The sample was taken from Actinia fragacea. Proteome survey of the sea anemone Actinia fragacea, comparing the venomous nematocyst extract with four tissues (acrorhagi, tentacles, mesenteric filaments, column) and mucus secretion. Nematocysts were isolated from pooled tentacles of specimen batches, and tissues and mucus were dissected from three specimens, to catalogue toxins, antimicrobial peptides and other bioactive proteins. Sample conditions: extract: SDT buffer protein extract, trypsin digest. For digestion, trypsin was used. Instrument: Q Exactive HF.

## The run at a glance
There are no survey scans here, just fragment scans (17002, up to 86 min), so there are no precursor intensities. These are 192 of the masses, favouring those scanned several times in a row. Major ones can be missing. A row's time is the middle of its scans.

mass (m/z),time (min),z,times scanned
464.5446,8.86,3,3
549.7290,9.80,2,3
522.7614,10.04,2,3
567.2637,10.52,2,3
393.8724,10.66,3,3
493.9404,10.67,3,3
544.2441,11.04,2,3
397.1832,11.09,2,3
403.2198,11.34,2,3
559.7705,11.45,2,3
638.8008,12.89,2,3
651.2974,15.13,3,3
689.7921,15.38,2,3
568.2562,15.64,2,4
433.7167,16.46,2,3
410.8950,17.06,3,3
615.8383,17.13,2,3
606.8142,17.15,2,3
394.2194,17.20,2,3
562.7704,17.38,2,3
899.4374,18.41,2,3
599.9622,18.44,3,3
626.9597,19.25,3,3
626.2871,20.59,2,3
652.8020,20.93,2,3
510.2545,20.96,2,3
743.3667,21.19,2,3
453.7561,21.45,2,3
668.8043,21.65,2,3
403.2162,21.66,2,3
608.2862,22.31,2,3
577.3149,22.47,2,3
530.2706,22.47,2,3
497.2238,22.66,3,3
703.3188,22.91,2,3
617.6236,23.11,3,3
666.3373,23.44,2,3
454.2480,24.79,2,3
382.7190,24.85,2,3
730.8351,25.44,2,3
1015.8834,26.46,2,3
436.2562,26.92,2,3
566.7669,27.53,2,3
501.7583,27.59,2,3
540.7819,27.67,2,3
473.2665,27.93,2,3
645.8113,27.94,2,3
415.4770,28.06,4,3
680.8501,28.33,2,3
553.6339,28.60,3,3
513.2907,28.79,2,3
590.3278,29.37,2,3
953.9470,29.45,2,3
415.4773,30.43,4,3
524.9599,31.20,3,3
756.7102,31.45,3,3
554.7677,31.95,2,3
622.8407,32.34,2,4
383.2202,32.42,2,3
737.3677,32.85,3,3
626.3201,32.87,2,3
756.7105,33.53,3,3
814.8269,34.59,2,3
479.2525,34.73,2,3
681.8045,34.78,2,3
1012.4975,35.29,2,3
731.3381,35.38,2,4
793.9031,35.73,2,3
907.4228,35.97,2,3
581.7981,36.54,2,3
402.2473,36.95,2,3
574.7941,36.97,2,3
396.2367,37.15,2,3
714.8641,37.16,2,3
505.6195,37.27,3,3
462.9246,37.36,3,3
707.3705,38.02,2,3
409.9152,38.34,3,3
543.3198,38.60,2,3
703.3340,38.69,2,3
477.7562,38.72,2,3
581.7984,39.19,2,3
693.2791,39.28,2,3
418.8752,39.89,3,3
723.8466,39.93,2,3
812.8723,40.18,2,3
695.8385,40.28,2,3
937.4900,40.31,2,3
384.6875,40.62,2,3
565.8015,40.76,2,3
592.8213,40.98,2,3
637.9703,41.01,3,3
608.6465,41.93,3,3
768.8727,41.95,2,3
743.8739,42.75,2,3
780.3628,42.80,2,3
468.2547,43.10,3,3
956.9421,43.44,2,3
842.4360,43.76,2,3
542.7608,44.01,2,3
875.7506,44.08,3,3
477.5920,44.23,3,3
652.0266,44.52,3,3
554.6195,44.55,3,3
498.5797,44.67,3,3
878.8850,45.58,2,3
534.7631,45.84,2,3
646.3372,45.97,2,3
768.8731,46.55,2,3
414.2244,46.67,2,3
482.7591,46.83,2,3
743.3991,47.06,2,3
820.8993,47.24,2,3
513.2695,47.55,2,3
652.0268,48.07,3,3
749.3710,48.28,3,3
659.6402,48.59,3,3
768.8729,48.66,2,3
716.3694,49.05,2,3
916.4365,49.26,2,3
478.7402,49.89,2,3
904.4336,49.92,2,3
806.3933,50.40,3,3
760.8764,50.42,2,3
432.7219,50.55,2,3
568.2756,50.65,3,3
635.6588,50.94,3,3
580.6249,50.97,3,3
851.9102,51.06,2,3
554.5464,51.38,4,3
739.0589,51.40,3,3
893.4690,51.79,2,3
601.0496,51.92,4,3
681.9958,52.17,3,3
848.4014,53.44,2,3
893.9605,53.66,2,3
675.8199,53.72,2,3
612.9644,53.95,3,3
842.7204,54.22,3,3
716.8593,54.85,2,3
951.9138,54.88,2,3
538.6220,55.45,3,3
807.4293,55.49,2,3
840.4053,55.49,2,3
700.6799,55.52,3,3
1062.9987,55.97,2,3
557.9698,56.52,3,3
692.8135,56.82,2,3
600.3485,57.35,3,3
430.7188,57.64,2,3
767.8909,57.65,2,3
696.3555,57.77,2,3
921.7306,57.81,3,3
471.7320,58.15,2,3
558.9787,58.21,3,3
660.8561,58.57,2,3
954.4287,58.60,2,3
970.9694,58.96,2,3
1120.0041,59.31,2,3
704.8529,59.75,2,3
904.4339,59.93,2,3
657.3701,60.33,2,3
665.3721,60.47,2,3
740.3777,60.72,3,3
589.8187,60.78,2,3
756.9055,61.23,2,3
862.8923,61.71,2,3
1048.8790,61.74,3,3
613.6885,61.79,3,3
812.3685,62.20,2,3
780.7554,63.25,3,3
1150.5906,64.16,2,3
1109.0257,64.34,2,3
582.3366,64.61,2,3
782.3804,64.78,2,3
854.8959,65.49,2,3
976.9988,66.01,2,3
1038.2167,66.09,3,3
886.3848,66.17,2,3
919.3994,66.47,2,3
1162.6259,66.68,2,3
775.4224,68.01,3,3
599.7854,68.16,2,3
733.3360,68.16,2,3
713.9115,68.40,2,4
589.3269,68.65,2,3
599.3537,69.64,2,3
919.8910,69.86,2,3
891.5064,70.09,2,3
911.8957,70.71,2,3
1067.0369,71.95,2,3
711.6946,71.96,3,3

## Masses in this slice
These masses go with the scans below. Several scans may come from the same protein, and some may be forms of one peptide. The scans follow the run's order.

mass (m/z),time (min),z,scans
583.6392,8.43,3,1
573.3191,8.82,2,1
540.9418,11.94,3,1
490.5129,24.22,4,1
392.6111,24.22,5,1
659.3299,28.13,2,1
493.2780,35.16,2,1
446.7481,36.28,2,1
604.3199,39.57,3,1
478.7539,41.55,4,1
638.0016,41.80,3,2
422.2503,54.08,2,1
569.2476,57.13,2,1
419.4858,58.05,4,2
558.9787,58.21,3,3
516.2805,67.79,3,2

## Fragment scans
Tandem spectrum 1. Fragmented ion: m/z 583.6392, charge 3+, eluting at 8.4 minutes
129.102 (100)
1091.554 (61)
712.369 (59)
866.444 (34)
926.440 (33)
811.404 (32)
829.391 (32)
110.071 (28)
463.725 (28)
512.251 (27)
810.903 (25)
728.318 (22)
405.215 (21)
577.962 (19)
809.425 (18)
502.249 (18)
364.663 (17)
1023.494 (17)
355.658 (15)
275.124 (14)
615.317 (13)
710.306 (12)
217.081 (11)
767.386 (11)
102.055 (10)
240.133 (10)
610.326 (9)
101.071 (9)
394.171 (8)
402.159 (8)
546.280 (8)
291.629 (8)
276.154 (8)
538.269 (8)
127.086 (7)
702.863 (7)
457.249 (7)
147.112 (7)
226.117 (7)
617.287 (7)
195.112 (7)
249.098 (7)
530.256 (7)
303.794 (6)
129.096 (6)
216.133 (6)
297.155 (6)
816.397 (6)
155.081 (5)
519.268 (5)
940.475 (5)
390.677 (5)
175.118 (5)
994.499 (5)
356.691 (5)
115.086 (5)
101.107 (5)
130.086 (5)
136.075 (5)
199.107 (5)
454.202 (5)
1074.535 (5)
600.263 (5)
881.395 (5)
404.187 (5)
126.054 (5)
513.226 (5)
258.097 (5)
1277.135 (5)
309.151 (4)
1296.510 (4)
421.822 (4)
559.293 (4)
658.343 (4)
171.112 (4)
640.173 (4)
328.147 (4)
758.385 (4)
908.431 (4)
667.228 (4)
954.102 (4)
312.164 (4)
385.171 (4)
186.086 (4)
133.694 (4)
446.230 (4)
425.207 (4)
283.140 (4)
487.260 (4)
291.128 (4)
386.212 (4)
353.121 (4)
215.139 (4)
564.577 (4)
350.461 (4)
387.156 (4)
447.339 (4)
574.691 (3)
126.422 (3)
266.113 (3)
What it could be:
  KSEGQKPQGPPGTAGGPR (secure, 99%)
From: 40S ribosomal protein S26 (LOC116295635, A0A6P8HSM3, Actinia tenebrosa)
Peaks accounted for: imm(Q) (101.07), a1 (101.11), imm(E) (102.06), y1 (175.12), internal AGG (186.09), b2-NH3 (199.11), b2 (216.13), internal PQG (283.14), internal GPPG (309.15), y3-NH3 (312.16), b3-NH3 (328.15), y8++ (356.69), b4-NH3 (385.17), y4 (386.21), internal SEGQ (402.16), y9++ (405.22), y10-NH3++ (425.21), y5 (457.25), b5-NH3 (513.23), b10++ (519.27), b5 (530.26), y12++ (546.28), p-NH3+++ (577.96), y13++ (610.33), y7 (615.32), b6 (658.34), y15++ (702.86), y8 (712.37), y16-H2O++ (758.39), y16++ (767.39), y9 (809.43), y17++ (810.90), y17++ iso1 (811.40), y10 (866.44), b9 (940.48), y11 (994.50), y12-NH3 (1074.54), y12 (1091.55)
Looks chimeric with: HHHTSQPPPETPEEK [z=3] - y1 (147.11), b2 (275.12), y2 (276.15), y4 (502.25), b5 (600.26), b6 (728.32), y7 (829.39), y8 (926.44), y9 (1023.49)

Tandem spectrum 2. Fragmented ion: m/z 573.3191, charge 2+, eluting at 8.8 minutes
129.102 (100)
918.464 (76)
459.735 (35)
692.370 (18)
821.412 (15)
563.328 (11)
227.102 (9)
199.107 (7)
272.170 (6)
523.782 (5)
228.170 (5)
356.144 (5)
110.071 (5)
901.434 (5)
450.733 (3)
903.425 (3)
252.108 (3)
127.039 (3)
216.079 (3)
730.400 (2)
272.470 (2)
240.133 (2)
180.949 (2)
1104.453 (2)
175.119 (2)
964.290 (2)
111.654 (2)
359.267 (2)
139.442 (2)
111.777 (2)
What it could be:
  VKPEEYKPR (secure, 99%)
From: Gelsolin-like protein 1 isoform X1 (LOC116300252, A0A6P8IE70, Actinia tenebrosa)
Peaks accounted for: y1 (175.12), internal PE-CO (199.11), internal PE (227.10), b2 (228.17), y2 (272.17), internal PEE (356.14), y7-H2O++ (450.73), y7++ (459.74), y8++ (523.78), y4 (563.33), y5 (692.37), y6 (821.41), y7-NH3 (901.43), y7 (918.46)

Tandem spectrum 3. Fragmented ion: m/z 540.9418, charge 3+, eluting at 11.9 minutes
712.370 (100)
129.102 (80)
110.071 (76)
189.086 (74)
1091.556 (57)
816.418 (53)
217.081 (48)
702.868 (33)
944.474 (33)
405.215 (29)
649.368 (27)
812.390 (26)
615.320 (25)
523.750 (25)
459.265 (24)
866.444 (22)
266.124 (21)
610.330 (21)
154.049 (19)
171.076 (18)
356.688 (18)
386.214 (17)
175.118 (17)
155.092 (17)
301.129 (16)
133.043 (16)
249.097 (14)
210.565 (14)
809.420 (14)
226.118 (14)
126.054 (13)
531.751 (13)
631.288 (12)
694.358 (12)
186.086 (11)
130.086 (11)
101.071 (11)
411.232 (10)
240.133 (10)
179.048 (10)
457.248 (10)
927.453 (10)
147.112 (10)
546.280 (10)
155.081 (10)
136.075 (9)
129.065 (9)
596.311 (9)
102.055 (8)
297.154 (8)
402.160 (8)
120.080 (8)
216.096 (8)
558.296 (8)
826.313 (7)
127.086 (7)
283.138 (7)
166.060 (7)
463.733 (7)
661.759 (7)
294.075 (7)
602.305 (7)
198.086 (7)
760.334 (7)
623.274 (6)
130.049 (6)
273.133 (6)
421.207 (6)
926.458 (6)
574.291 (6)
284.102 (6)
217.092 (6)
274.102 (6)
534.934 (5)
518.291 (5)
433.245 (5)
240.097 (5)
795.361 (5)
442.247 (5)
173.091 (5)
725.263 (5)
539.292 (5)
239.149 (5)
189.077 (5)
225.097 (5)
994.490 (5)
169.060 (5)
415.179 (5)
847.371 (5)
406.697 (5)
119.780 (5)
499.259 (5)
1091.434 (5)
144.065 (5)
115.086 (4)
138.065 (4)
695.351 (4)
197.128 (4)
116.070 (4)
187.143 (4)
Compared with scan 1, this peptide measures about 128.09 Da lighter. The peaks in common include scan 1's y8++, y9, y9++, y10, y12, y12++, y13++ and y15++. Moved by the same mass: that scan's b5 to 402.16 (b4 here), b9 to 812.39 (b8 here).
What it could be:
  SEGQKPQGPPGTAGGPR (secure, 99%)
From: 40S ribosomal protein S26 (LOC116295635, A0A6P8HSM3, Actinia tenebrosa)
Peaks accounted for: imm(Q) (101.07), imm(E) (102.06), internal GP-CO (127.09), internal AG (129.07), internal GP (155.08), internal TA (173.09), y1 (175.12), internal GQ (186.09), a2 (189.09), b2 (217.08), internal PQ (226.12), b3 (274.10), internal PQG (283.14), y8++ (356.69), y4 (386.21), b4 (402.16), y9++ (405.22), b8++ (406.70), internal GQKP (411.23), y5 (457.25), b11-NH3++ (523.75), p-H2O+++ (534.93), y12++ (546.28), y6 (558.30), y13++ (610.33), y7 (615.32), y8-H2O (694.36), y8-NH3 (695.35), y15++ (702.87), y8 (712.37), b8-NH3 (795.36), y9 (809.42), b8 (812.39), y10 (866.44), y12 (1091.56)

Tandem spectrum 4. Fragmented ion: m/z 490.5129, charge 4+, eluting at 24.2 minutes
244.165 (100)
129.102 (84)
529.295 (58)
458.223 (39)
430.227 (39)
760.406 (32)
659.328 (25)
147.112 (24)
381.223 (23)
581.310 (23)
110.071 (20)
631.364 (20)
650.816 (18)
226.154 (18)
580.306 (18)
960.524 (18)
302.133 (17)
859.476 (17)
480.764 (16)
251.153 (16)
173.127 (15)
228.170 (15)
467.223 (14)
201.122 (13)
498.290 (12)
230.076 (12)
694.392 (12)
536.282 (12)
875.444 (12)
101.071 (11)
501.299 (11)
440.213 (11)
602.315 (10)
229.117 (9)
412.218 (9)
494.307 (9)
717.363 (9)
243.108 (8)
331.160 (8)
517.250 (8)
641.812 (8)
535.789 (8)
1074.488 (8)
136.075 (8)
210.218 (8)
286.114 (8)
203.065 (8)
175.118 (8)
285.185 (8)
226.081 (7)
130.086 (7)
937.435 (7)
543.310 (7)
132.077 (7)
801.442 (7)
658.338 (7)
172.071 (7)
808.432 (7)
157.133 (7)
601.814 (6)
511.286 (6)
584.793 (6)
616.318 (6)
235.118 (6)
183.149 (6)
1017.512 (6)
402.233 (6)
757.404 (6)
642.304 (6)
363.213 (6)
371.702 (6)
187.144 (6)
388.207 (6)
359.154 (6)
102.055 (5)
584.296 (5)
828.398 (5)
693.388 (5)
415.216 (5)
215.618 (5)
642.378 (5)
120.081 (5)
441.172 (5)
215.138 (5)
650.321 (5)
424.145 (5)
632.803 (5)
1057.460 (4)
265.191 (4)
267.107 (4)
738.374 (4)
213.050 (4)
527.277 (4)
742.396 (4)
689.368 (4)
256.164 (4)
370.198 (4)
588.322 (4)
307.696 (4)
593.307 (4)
What it could be:
  VKSDVLDNQTVEHLHPK (secure, 99%)
From: Gelsolin-like protein 1 isoform X1 (LOC116300252, A0A6P8IE70, Actinia tenebrosa)
Peaks accounted for: imm(Q) (101.07), imm(E) (102.06), imm(H) (110.07), y1-H2O (129.10), y1-NH3 (130.09), y1 (147.11), internal TV-CO (173.13), internal TV (201.12), internal SD (203.07), b4++ (215.62), y2-H2O (226.15), b2 (228.17), internal LD (229.12), internal DN (230.08), internal HP (235.12), internal NQ (243.11), y2 (244.17), internal EH (267.11), internal SDV (302.13), internal KSD (331.16), y3-H2O (363.21), b7-H2O++ (370.20), y6-H2O++ (371.70), y3 (381.22), internal HLH (388.21), a4 (402.23), b4-H2O (412.22), internal SDVL (415.22), b4 (430.23), internal QTVE (458.22), internal TVEH (467.22), y8++ (480.76), y4 (494.31), a5 (501.30), b5-H2O (511.29), internal EHLH (517.25), b5 (529.30), y9-H2O++ (535.79), y9-NH3++ (536.28), y10-NH3++ (593.31), y10++ (601.81), y10++ iso1 (602.32), y5 (631.36), b6 (642.38), y11-H2O++ (650.32), y11-NH3++ (650.82), y11++ (659.33), y6-H2O (742.40), b7 (757.40), y6 (760.41), y7 (859.48), y8 (960.52)

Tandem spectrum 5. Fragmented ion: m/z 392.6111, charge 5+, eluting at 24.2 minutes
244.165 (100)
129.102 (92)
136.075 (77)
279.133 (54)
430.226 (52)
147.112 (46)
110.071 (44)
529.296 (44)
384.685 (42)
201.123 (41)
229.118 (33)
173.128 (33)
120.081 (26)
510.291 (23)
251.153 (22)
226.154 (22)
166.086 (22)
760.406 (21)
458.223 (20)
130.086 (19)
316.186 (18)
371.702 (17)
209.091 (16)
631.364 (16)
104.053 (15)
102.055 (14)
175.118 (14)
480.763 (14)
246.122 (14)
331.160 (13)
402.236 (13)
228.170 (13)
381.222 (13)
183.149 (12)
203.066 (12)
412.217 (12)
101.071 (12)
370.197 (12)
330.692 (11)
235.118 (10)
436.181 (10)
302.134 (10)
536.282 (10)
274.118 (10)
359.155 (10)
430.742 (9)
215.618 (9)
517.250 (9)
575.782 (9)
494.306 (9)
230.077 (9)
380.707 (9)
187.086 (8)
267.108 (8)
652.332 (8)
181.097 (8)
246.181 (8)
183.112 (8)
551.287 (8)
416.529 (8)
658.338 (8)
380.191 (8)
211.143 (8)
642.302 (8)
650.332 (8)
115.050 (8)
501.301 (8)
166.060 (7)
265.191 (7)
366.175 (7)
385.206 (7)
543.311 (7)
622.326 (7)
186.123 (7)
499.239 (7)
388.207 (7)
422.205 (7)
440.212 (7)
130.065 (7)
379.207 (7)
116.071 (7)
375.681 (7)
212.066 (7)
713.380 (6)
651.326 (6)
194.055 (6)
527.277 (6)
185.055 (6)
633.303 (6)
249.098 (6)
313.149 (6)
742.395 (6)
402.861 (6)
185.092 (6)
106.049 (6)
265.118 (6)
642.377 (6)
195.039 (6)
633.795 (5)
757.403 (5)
Same neutral mass as scan 4, in a different charge state and at about the same time. The peaks in common include that scan's b7, y1, y2, y3, y4, y5, y6 and y8++.
What it could be:
  VKSDVLDNQTVEHLHPK (secure, 99%)
From: Gelsolin-like protein 1 isoform X1 (LOC116300252, A0A6P8IE70, Actinia tenebrosa)
Peaks accounted for: imm(Q) (101.07), imm(E) (102.06), imm(H) (110.07), y1-H2O (129.10), y1-NH3 (130.09), y1 (147.11), b2-NH3 (211.14), b4++ (215.62), y2-H2O (226.15), b2 (228.17), y2 (244.17), internal SDV (302.13), internal KSD-H2O (313.15), y5++ (316.19), internal KSD (331.16), internal VEH (366.18), b7-H2O++ (370.20), y6-H2O++ (371.70), b7++ (379.21), internal EHL (380.19), y6++ (380.71), y3 (381.22), internal HLH (388.21), b4-H2O (412.22), b4 (430.23), internal QTVE (458.22), y8++ (480.76), y4 (494.31), a5 (501.30), internal EHLH (517.25), b5 (529.30), y9-NH3++ (536.28), y5 (631.36), b6 (642.38), y6-H2O (742.40), b7 (757.40), y6 (760.41)

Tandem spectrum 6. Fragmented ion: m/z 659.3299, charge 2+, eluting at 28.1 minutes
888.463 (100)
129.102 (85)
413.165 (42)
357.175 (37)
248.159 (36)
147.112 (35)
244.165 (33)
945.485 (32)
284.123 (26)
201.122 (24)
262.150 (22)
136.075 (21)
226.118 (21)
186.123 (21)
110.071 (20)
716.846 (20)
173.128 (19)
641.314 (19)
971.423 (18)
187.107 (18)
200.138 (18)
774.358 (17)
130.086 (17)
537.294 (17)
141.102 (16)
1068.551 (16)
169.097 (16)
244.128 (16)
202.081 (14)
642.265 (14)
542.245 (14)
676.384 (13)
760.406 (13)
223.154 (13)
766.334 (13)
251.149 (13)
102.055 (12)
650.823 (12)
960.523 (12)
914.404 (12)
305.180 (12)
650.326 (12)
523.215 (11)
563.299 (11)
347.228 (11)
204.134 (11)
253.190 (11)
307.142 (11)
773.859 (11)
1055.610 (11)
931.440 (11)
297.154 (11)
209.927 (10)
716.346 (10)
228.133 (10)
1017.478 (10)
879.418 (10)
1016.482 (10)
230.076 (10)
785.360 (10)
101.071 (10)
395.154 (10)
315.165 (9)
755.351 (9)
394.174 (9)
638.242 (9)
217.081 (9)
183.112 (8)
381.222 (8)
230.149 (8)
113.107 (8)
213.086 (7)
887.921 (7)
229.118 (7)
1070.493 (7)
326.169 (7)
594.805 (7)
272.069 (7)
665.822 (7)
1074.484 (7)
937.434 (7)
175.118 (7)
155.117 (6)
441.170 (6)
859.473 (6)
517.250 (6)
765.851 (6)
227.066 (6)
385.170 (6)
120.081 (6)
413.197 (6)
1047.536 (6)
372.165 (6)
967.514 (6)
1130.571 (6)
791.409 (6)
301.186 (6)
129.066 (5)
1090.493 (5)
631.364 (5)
Relative to scan 5, the neutral mass is about 641.37 Da lighter. Shared peaks include that scan's y1, y2, y3, y5 and y6.
What it could be:
  DNQTVEHLHPK (probable, 95%)
From: Gelsolin-like protein 1 isoform X1 (LOC116300252, A0A6P8IE70, Actinia tenebrosa)
Peaks accounted for: imm(Q) (101.07), imm(E) (102.06), imm(H) (110.07), y1-H2O (129.10), y1-NH3 (130.09), y1 (147.11), a2 (202.08), b2 (230.08), y2 (244.17), y3 (381.22), b4-H2O (441.17), y5 (631.36), p-H2O++ (650.33), p-H2O++ iso1 (650.82), y6 (760.41), y7 (859.47), b8 (937.43), y8 (960.52), b9 (1074.48)

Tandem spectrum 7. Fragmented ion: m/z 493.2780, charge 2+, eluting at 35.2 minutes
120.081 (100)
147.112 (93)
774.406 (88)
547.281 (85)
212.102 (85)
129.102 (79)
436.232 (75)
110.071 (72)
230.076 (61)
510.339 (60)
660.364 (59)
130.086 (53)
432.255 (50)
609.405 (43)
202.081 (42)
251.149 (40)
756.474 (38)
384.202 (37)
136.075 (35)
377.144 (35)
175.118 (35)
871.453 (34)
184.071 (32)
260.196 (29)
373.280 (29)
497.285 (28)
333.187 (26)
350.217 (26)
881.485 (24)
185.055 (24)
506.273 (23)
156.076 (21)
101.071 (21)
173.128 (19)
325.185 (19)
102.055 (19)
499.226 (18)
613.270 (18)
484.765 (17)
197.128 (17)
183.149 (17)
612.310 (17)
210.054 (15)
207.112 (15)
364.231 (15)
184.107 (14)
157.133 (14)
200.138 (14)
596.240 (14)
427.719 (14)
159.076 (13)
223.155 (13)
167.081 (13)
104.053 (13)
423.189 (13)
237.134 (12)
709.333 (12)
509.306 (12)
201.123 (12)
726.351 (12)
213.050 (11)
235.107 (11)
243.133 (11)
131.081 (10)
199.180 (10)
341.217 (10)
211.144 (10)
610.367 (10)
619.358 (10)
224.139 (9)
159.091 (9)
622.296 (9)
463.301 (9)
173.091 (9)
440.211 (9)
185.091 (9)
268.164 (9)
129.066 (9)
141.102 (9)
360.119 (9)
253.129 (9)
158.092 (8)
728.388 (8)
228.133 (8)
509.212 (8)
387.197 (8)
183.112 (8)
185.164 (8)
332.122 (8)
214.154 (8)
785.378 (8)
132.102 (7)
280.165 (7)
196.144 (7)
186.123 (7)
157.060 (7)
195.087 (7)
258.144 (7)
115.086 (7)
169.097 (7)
What it could be:
  NDFVHLIK (secure, 99%)
From: Myosin regulatory light polypeptide 9-like (LOC116288977, A0A6P8H882, Actinia tenebrosa)
Peaks accounted for: imm(H) (110.07), imm(F) (120.08), y1-H2O (129.10), y1-NH3 (130.09), y1 (147.11), a2 (202.08), b2-NH3 (213.05), b2 (230.08), y2 (260.20), internal VHL (350.22), b3-NH3 (360.12), internal HLI (364.23), y3 (373.28), b3 (377.14), internal FVH (384.20), internal VHLI (463.30), p-NH3++ (484.77), internal FVHL (497.29), internal DFVH (499.23), y4 (510.34), b5-NH3 (596.24), y5 (609.41), b5 (613.27), b6-NH3 (709.33), b6 (726.35), y6 (756.47)

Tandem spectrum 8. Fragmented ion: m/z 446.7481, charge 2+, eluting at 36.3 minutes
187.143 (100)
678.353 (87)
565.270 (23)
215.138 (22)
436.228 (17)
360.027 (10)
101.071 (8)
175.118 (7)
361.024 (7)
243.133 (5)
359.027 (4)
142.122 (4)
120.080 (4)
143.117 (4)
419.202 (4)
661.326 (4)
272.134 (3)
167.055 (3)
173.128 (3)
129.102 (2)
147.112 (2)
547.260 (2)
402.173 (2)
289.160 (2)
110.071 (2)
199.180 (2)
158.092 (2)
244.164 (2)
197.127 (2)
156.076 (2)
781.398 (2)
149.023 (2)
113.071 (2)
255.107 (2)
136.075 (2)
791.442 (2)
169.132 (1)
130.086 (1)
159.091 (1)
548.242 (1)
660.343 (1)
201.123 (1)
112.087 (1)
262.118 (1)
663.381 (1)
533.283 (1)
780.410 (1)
What it could be:
  TILEFNR (probable, 90%)
  TLLEFNR (outside chance, 10%)
The I/L forms fit the peaks equally well.
From: Uncharacterized protein LOC116304803 (LOC116304803, A0A6P8IU58, Actinia tenebrosa)
Peaks accounted for, taking the likeliest candidate: imm(R-NH3) (112.09), imm(F) (120.08), y1-NH3 (158.09), y1 (175.12), a2 (187.14), b2-H2O (197.13), b2 (215.14), internal LE (243.13), internal FN (262.12), y2-NH3 (272.13), y2 (289.16), y3-NH3 (419.20), y3 (436.23), y4-H2O (547.26), y4-NH3 (548.24), y4 (565.27), y5-H2O (660.34), y5-NH3 (661.33), y5 (678.35), y6 (791.44)

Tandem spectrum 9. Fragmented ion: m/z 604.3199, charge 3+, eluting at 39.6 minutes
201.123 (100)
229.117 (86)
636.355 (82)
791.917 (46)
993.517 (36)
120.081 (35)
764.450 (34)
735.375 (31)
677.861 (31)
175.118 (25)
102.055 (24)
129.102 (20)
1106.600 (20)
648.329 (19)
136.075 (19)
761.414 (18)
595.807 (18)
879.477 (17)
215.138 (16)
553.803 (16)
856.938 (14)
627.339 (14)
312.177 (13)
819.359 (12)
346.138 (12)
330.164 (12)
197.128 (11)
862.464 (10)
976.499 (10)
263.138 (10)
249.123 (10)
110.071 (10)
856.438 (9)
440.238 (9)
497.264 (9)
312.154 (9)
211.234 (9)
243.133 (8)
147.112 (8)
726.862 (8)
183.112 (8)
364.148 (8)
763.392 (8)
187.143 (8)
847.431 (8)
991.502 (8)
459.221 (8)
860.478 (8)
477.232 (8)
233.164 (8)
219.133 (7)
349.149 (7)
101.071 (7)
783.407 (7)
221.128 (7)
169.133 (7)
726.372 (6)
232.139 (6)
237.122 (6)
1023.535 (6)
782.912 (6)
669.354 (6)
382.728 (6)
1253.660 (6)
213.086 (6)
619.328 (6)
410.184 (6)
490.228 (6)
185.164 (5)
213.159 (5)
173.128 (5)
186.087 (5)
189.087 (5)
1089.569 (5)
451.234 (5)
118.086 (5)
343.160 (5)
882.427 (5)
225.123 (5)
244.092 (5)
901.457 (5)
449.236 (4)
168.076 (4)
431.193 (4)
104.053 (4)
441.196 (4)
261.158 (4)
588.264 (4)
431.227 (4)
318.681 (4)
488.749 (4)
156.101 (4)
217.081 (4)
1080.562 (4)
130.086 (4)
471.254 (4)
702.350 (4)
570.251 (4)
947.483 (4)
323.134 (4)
What it could be:
  VELDTFLNDKPVQHR (secure, 99%)
From: Gelsolin-like protein 1 isoform X1 (LOC116300252, A0A6P8IE70, Actinia tenebrosa)
Peaks accounted for: imm(Q) (101.07), imm(E) (102.06), imm(H) (110.07), imm(F) (120.08), internal PV-CO (169.13), y1 (175.12), internal DT-CO (189.09), internal PV (197.13), a2 (201.12), internal EL-CO (215.14), internal DT (217.08), internal TF-CO (221.13), internal EL-H2O (225.12), b2 (229.12), internal FL-CO (233.16), internal EL (243.13), internal TF (249.12), internal FL (261.16), internal LDT-H2O (312.15), y2 (312.18), y5++ (318.68), internal LDT (330.16), internal LND (343.16), internal DTF-H2O (346.14), internal DTF (364.15), y6++ (382.73), y3 (440.24), internal LNDK (471.25), internal LDTF (477.23), y8-NH3++ (488.75), internal FLND (490.23), y8++ (497.26), y9++ (553.80), y5-NH3 (619.33), y10++ (627.34), y5 (636.36), y11-NH3++ (669.35), y11++ (677.86), y12-H2O++ (726.37), y12-NH3++ (726.86), y12++ (735.38), y6 (764.45), y13-H2O++ (782.91), y13-NH3++ (783.41), y13++ (791.92), y14-H2O++ (847.43), y14++ (856.44), y14++ iso1 (856.94), y7 (879.48), y8-NH3 (976.50), y8 (993.52), y9-NH3 (1089.57), y9 (1106.60), y10 (1253.66)

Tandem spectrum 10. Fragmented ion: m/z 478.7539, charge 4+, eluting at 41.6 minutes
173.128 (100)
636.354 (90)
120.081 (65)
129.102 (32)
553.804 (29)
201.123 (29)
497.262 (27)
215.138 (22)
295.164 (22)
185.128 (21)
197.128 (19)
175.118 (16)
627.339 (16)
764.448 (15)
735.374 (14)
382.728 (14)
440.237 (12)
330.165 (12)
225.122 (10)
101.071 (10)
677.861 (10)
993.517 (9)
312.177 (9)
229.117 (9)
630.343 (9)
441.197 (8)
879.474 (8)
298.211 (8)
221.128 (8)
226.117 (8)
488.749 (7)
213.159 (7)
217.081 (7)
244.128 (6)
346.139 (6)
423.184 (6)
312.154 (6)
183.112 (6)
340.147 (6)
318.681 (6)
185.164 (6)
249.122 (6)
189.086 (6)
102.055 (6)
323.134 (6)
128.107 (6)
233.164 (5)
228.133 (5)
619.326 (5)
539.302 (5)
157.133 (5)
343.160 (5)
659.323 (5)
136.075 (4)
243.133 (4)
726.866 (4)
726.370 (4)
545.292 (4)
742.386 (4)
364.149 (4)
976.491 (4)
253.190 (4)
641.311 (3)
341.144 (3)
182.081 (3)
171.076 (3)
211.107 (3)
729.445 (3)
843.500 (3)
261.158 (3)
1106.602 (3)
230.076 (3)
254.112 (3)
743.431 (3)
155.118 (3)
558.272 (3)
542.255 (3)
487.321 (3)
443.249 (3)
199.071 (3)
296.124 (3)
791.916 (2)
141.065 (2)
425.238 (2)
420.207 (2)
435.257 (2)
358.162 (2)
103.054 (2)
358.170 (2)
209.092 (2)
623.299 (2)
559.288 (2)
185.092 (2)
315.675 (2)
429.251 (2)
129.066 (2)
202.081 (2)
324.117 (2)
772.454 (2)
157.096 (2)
Relative to scan 9, this peptide measures about 101.05 Da heavier. The peaks in common include that scan's y8, y8++, y9, y9++, y10++, y11++, y12++ and y13++. Moved by the same mass: scan 9's b2 to 330.17 (b3 here).
What it could be:
  TVELDTFLNDKPVQHR (secure, 99%)
From: Gelsolin-like protein 1 isoform X1 (LOC116300252, A0A6P8IE70, Actinia tenebrosa)
Peaks accounted for: imm(Q) (101.07), imm(E) (102.06), imm(F) (120.08), a2 (173.13), y1 (175.12), b2-H2O (183.11), internal DT-CO (189.09), internal PV (197.13), internal DT-H2O (199.07), b2 (201.12), internal ND-CO (202.08), internal VE-H2O (211.11), internal EL-CO (215.14), internal DT (217.08), internal TF-CO (221.13), internal EL-H2O (225.12), internal LN (228.13), internal VE (229.12), internal ND (230.08), internal FL-CO (233.16), internal EL (243.13), internal DK (244.13), internal TF (249.12), internal FL (261.16), b3-H2O (312.15), y2 (312.18), y5++ (318.68), b3 (330.17), internal ELD-H2O (340.15), internal LND (343.16), internal DTF-H2O (346.14), internal ELD (358.16), internal NDK (358.17), internal DTF (364.15), y6++ (382.73), b4-H2O (425.24), y3 (440.24), b4 (443.25), y8-NH3++ (488.75), y8++ (497.26), y4 (539.30), y9-NH3++ (545.29), y9++ (553.80), b5 (558.27), y5-NH3 (619.33), y10++ (627.34), y5 (636.35), b6-H2O (641.31), b6 (659.32), y11++ (677.86), y12-H2O++ (726.37), y12-NH3++ (726.87), y12++ (735.37), y6 (764.45), y13++ (791.92), y7 (879.47), y8-NH3 (976.49), y8 (993.52), y9 (1106.60)

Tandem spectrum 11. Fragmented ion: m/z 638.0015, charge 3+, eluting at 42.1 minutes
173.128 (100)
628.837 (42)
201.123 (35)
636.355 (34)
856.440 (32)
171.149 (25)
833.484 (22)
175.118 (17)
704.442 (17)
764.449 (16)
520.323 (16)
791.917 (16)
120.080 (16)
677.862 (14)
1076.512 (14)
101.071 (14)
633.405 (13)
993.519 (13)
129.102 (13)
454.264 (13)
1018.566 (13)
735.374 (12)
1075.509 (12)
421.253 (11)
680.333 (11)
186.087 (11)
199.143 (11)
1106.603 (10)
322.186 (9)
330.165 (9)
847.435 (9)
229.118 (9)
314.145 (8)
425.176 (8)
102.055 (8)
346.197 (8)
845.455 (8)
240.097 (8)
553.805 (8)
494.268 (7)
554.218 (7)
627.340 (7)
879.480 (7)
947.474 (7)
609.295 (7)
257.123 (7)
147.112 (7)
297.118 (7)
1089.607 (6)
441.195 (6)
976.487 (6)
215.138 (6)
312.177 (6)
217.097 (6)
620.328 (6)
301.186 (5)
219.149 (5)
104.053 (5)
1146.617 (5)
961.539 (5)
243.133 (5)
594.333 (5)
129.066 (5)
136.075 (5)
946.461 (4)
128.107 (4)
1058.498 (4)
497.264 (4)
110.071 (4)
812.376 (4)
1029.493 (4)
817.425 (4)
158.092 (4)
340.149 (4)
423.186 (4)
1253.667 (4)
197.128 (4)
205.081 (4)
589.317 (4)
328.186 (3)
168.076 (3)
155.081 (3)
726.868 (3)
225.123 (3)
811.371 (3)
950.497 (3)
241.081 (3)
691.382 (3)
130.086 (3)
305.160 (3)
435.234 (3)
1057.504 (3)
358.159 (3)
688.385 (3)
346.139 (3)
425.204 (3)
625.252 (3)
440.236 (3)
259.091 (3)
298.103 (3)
Same neutral mass as scan 10, in a different charge state. The peaks in common include that scan's y8, y8++, y9, y9++, y10++, y11++, y12++ and y13++.
What it could be:
  TVELDTFLNDKPVQHR (secure, 99%)
From: Gelsolin-like protein 1 isoform X1 (LOC116300252, A0A6P8IE70, Actinia tenebrosa)
Peaks accounted for: imm(Q) (101.07), imm(E) (102.06), imm(H) (110.07), imm(F) (120.08), y1-NH3 (158.09), a2 (173.13), y1 (175.12), internal PV (197.13), b2 (201.12), internal EL-CO (215.14), internal EL-H2O (225.12), internal VE (229.12), internal EL (243.13), y2 (312.18), b3 (330.17), internal ELD-H2O (340.15), internal ELD (358.16), y3 (440.24), y8++ (497.26), y9++ (553.81), y10++ (627.34), y5 (636.36), y11++ (677.86), y12-NH3++ (726.87), y12++ (735.37), y6 (764.45), y13++ (791.92), y14-H2O++ (847.44), y14++ (856.44), y7 (879.48), y8-NH3 (976.49), y8 (993.52), y9 (1106.60), y10 (1253.67)

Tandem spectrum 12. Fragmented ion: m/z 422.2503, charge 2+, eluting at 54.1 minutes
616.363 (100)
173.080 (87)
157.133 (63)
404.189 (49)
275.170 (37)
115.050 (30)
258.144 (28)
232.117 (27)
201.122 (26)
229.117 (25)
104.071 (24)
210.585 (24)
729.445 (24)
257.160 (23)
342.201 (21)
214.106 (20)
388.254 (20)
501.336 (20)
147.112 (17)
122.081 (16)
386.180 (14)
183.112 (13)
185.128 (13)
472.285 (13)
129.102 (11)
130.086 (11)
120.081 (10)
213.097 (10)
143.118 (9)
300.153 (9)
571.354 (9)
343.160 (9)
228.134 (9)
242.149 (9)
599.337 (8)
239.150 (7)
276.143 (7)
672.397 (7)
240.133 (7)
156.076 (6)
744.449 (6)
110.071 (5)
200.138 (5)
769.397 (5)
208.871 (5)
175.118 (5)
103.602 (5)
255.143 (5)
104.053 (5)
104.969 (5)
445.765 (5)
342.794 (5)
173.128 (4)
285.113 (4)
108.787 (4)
What it could be:
  NIDILQK (secure, 99%)
From: Guanylate-binding protein 2-like (LOC116308679, A0A6P8JF70, Actinia tenebrosa)
Peaks accounted for: y1-H2O (129.10), y1-NH3 (130.09), y1 (147.11), a2 (200.14), b2 (228.13), y2-H2O (257.16), y2-NH3 (258.14), y2 (275.17), internal IDI (342.20), b3 (343.16), y3 (388.25), y4 (501.34), y5-NH3 (599.34), y5 (616.36), y6 (729.45)

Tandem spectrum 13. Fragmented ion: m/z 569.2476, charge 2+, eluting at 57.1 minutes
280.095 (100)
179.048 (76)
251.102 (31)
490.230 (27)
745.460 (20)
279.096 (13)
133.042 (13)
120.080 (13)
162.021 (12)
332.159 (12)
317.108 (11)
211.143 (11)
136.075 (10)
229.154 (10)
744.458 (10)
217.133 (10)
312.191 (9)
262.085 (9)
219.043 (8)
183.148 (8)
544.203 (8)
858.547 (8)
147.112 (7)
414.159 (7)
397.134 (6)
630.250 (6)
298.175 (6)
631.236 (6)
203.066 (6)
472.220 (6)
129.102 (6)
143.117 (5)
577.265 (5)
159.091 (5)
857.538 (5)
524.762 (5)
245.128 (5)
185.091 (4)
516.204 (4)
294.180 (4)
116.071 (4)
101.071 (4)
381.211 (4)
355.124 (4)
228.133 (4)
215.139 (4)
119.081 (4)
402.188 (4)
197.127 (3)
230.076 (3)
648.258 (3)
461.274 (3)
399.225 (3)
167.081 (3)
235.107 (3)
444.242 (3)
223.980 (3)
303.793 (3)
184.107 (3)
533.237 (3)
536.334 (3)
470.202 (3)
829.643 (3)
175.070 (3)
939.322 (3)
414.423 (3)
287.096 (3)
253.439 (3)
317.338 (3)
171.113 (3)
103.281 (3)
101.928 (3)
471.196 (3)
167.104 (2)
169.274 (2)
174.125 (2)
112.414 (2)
What it could be:
  SDNPFSPITC[Carbamidomethyl] (secure, 99%)
From: Gelsolin-like protein 1 isoform X1 (LOC116300252, A0A6P8IE70, Actinia tenebrosa)
Peaks accounted for: imm(F) (120.08), imm(C(cam)) (133.04), internal SP-H2O (167.08), a2 (175.07), y1 (179.05), internal PI-CO (183.15), internal SP (185.09), internal IT-H2O (197.13), b2 (203.07), internal PI (211.14), internal IT (215.14), internal PF-CO (217.13), internal DN (230.08), internal FS (235.11), internal PF (245.13), y2-H2O (262.09), y2 (280.10), internal PIT-H2O (294.18), internal SPI (298.18), internal PIT (312.19), b3 (317.11), internal PFS (332.16), b4-NH3 (397.13), internal SPIT (399.23), b4 (414.16), y4-H2O (472.22), y4 (490.23), b5-NH3 (544.20), y5 (577.27), b6-H2O (630.25), b6-NH3 (631.24), b6 (648.26)

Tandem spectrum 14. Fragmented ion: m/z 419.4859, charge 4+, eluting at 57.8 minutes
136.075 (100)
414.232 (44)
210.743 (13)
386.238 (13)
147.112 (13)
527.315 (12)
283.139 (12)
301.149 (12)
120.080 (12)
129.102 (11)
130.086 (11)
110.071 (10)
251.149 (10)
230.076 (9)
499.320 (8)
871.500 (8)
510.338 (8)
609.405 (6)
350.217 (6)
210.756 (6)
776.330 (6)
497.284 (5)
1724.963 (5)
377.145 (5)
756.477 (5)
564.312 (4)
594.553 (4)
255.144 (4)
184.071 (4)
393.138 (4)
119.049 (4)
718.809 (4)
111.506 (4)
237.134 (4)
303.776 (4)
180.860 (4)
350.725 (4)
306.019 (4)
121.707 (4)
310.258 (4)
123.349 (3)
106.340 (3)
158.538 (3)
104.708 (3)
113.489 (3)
Compared with scan 7, the neutral mass is about 689.37 Da heavier. Recurring here: scan 7's y1, y4, y5 and y6.
What it could be:
  KGDILYNDFVHLIK (secure, 99%)
From: Myosin regulatory light polypeptide 9-like (LOC116288977, A0A6P8H882, Actinia tenebrosa)
Peaks accounted for: imm(H) (110.07), imm(F) (120.08), y1-H2O (129.10), y1-NH3 (130.09), imm(Y) (136.08), y1 (147.11), internal ND (230.08), internal VH (237.13), internal HL (251.15), b3-H2O (283.14), b3 (301.15), internal VHL (350.22), internal NDF (377.15), a4 (386.24), internal YND (393.14), b4 (414.23), internal FVHL (497.28), a5 (499.32), y4 (510.34), b5 (527.32), y5 (609.41), y6 (756.48), y7 (871.50)

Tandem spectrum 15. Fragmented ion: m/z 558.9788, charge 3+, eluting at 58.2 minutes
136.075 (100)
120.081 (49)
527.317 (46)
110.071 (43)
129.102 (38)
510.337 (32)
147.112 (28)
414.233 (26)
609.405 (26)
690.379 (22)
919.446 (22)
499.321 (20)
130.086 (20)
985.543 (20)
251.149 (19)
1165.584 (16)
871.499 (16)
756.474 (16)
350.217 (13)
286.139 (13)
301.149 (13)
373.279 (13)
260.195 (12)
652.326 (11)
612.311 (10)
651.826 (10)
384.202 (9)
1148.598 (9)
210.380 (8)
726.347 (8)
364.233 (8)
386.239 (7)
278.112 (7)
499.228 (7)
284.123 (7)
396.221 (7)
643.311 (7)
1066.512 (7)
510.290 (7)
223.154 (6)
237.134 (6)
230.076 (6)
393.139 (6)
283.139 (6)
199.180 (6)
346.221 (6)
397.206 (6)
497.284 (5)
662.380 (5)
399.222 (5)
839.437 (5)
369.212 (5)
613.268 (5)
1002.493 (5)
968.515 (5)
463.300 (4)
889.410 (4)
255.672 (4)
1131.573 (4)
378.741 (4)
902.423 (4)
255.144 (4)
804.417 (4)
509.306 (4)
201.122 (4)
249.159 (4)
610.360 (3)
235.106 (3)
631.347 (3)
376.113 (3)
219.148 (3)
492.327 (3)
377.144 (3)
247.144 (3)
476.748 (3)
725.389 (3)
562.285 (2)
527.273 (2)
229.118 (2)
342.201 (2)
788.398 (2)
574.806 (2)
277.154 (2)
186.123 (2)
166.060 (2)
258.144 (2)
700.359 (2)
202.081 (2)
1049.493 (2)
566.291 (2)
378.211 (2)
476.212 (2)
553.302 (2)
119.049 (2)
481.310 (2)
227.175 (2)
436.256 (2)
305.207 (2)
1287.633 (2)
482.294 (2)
The same neutral mass as scan 14, in a different charge state and at about the same time. Shared peaks include scan 14's b3, b4, b5, y1, y4, y5, y6 and y7.
What it could be:
  KGDILYNDFVHLIK (secure, 99%)
From: Myosin regulatory light polypeptide 9-like (LOC116288977, A0A6P8H882, Actinia tenebrosa)
Peaks accounted for: imm(H) (110.07), imm(F) (120.08), y1-H2O (129.10), y1-NH3 (130.09), imm(Y) (136.08), y1 (147.11), b2 (186.12), internal IL-CO (199.18), internal DI-CO (201.12), internal ND-CO (202.08), internal FV-CO (219.15), internal HL-CO (223.15), internal IL (227.18), internal DI (229.12), internal ND (230.08), internal VH (237.13), internal FV (247.14), internal LY-CO (249.16), internal HL (251.15), y4++ (255.67), y2 (260.20), internal LY (277.15), internal YN (278.11), b3-H2O (283.14), b3-NH3 (284.12), internal GDI (286.14), b3 (301.15), y5++ (305.21), internal DIL (342.20), internal VHL (350.22), internal HLI (364.23), y3 (373.28), internal NDF (377.14), y6++ (378.74), internal FVH (384.20), a4 (386.24), internal YND (393.14), b4-H2O (396.22), b4-NH3 (397.21), internal GDIL (399.22), b4 (414.23), y7++ (436.26), internal VHLI (463.30), internal NDFV (476.21), y4-H2O (492.33), internal FVHL (497.28), internal DFVH (499.23), a5 (499.32), b5-H2O (509.31), b5-NH3 (510.29), y4 (510.34), b5 (527.32), p-NH3+++ (553.30), y9-NH3++ (566.29), y9++ (574.81), y5 (609.41), y10++ (631.35), b11-NH3++ (643.31), b11++ (651.83), b11++ iso1 (652.33), a6 (662.38), b6 (690.38), y6 (756.47), b7 (804.42), y7 (871.50), b8-NH3 (902.42), b8 (919.45), y8-NH3 (968.52), y8 (985.54), b9-NH3 (1049.49), b9 (1066.51), y9-NH3 (1131.57), y9 (1148.60), b10 (1165.58)

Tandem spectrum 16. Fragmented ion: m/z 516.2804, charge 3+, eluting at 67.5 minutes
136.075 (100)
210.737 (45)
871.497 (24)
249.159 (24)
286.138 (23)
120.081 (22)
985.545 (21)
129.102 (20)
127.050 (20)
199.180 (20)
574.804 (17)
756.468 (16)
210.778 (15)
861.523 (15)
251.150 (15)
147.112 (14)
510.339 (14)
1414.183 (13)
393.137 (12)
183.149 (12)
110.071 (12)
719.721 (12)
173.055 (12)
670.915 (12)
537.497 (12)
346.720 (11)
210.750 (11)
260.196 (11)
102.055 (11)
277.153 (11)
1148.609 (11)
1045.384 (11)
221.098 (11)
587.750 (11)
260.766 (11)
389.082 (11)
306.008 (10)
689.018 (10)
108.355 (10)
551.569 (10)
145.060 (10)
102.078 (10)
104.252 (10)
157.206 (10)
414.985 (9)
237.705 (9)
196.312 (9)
Against scan 14, this peptide measures about 128.10 Da lighter. The peaks in common include scan 14's y1, y4, y6 and y7. Moved by the same mass: scan 14's b3 to 173.06 (b2 here), b4 to 286.14 (b3 here).
What it could be:
  GDILYNDFVHLIK (secure, 99%)
From: Myosin regulatory light polypeptide 9-like (LOC116288977, A0A6P8H882, Actinia tenebrosa)
Peaks accounted for: imm(H) (110.07), imm(F) (120.08), y1-H2O (129.10), imm(Y) (136.08), a2 (145.06), y1 (147.11), b2 (173.06), internal LY-CO (249.16), internal HL (251.15), y2 (260.20), internal LY (277.15), b3 (286.14), internal YND (393.14), y4 (510.34), y9++ (574.80), y6 (756.47), y7 (871.50), y8 (985.55), y9 (1148.61)

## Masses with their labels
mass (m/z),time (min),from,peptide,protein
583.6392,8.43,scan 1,KSEGQKPQGPPGTAGGPR,40S ribosomal protein S26 (A0A6P8HSM3)
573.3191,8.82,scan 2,VKPEEYKPR,Gelsolin-like protein 1 isoform X1 (A0A6P8IE70)
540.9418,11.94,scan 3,SEGQKPQGPPGTAGGPR,40S ribosomal protein S26 (A0A6P8HSM3)
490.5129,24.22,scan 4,VKSDVLDNQTVEHLHPK,Gelsolin-like protein 1 isoform X1 (A0A6P8IE70)
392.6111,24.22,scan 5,VKSDVLDNQTVEHLHPK,Gelsolin-like protein 1 isoform X1 (A0A6P8IE70)
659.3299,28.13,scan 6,DNQTVEHLHPK,Gelsolin-like protein 1 isoform X1 (A0A6P8IE70)
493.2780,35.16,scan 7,NDFVHLIK,Myosin regulatory light polypeptide 9-like (A0A6P8H882)
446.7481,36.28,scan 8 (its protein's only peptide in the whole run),TILEFNR,Uncharacterized protein LOC116304803 (A0A6P8IU58) (rests on one peptide)
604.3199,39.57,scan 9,VELDTFLNDKPVQHR,Gelsolin-like protein 1 isoform X1 (A0A6P8IE70)
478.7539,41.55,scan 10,TVELDTFLNDKPVQHR,Gelsolin-like protein 1 isoform X1 (A0A6P8IE70)
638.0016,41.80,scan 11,TVELDTFLNDKPVQHR,Gelsolin-like protein 1 isoform X1 (A0A6P8IE70)
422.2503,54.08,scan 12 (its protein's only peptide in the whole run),NIDILQK,Guanylate-binding protein 2-like (A0A6P8JF70) (rests on one peptide)
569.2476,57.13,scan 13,SDNPFSPITC[Carbamidomethyl],Gelsolin-like protein 1 isoform X1 (A0A6P8IE70)
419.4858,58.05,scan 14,KGDILYNDFVHLIK,Myosin regulatory light polypeptide 9-like (A0A6P8H882)
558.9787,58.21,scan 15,KGDILYNDFVHLIK,Myosin regulatory light polypeptide 9-like (A0A6P8H882)
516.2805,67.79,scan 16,GDILYNDFVHLIK,Myosin regulatory light polypeptide 9-like (A0A6P8H882)

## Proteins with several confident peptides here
- Scans 1 and 3: 2 peptides of 40S ribosomal protein S26 (LOC116295635, A0A6P8HSM3, Actinia tenebrosa). These scans cover residues 104-121 of its 123 residues.
- Scans 2, 4, 5, 6, 9, 10, 11 and 13: 6 peptides of Gelsolin-like protein 1 isoform X1 (LOC116300252, A0A6P8IE70, Actinia tenebrosa). These scans cover residues 114-129, 160-168, 236-252 and 346-355 of its 369 residues.
- Scans 7, 14, 15 and 16: 3 peptides of Myosin regulatory light polypeptide 9-like (LOC116288977, A0A6P8H882, Actinia tenebrosa). These scans cover residues 153-166 of its 172 residues.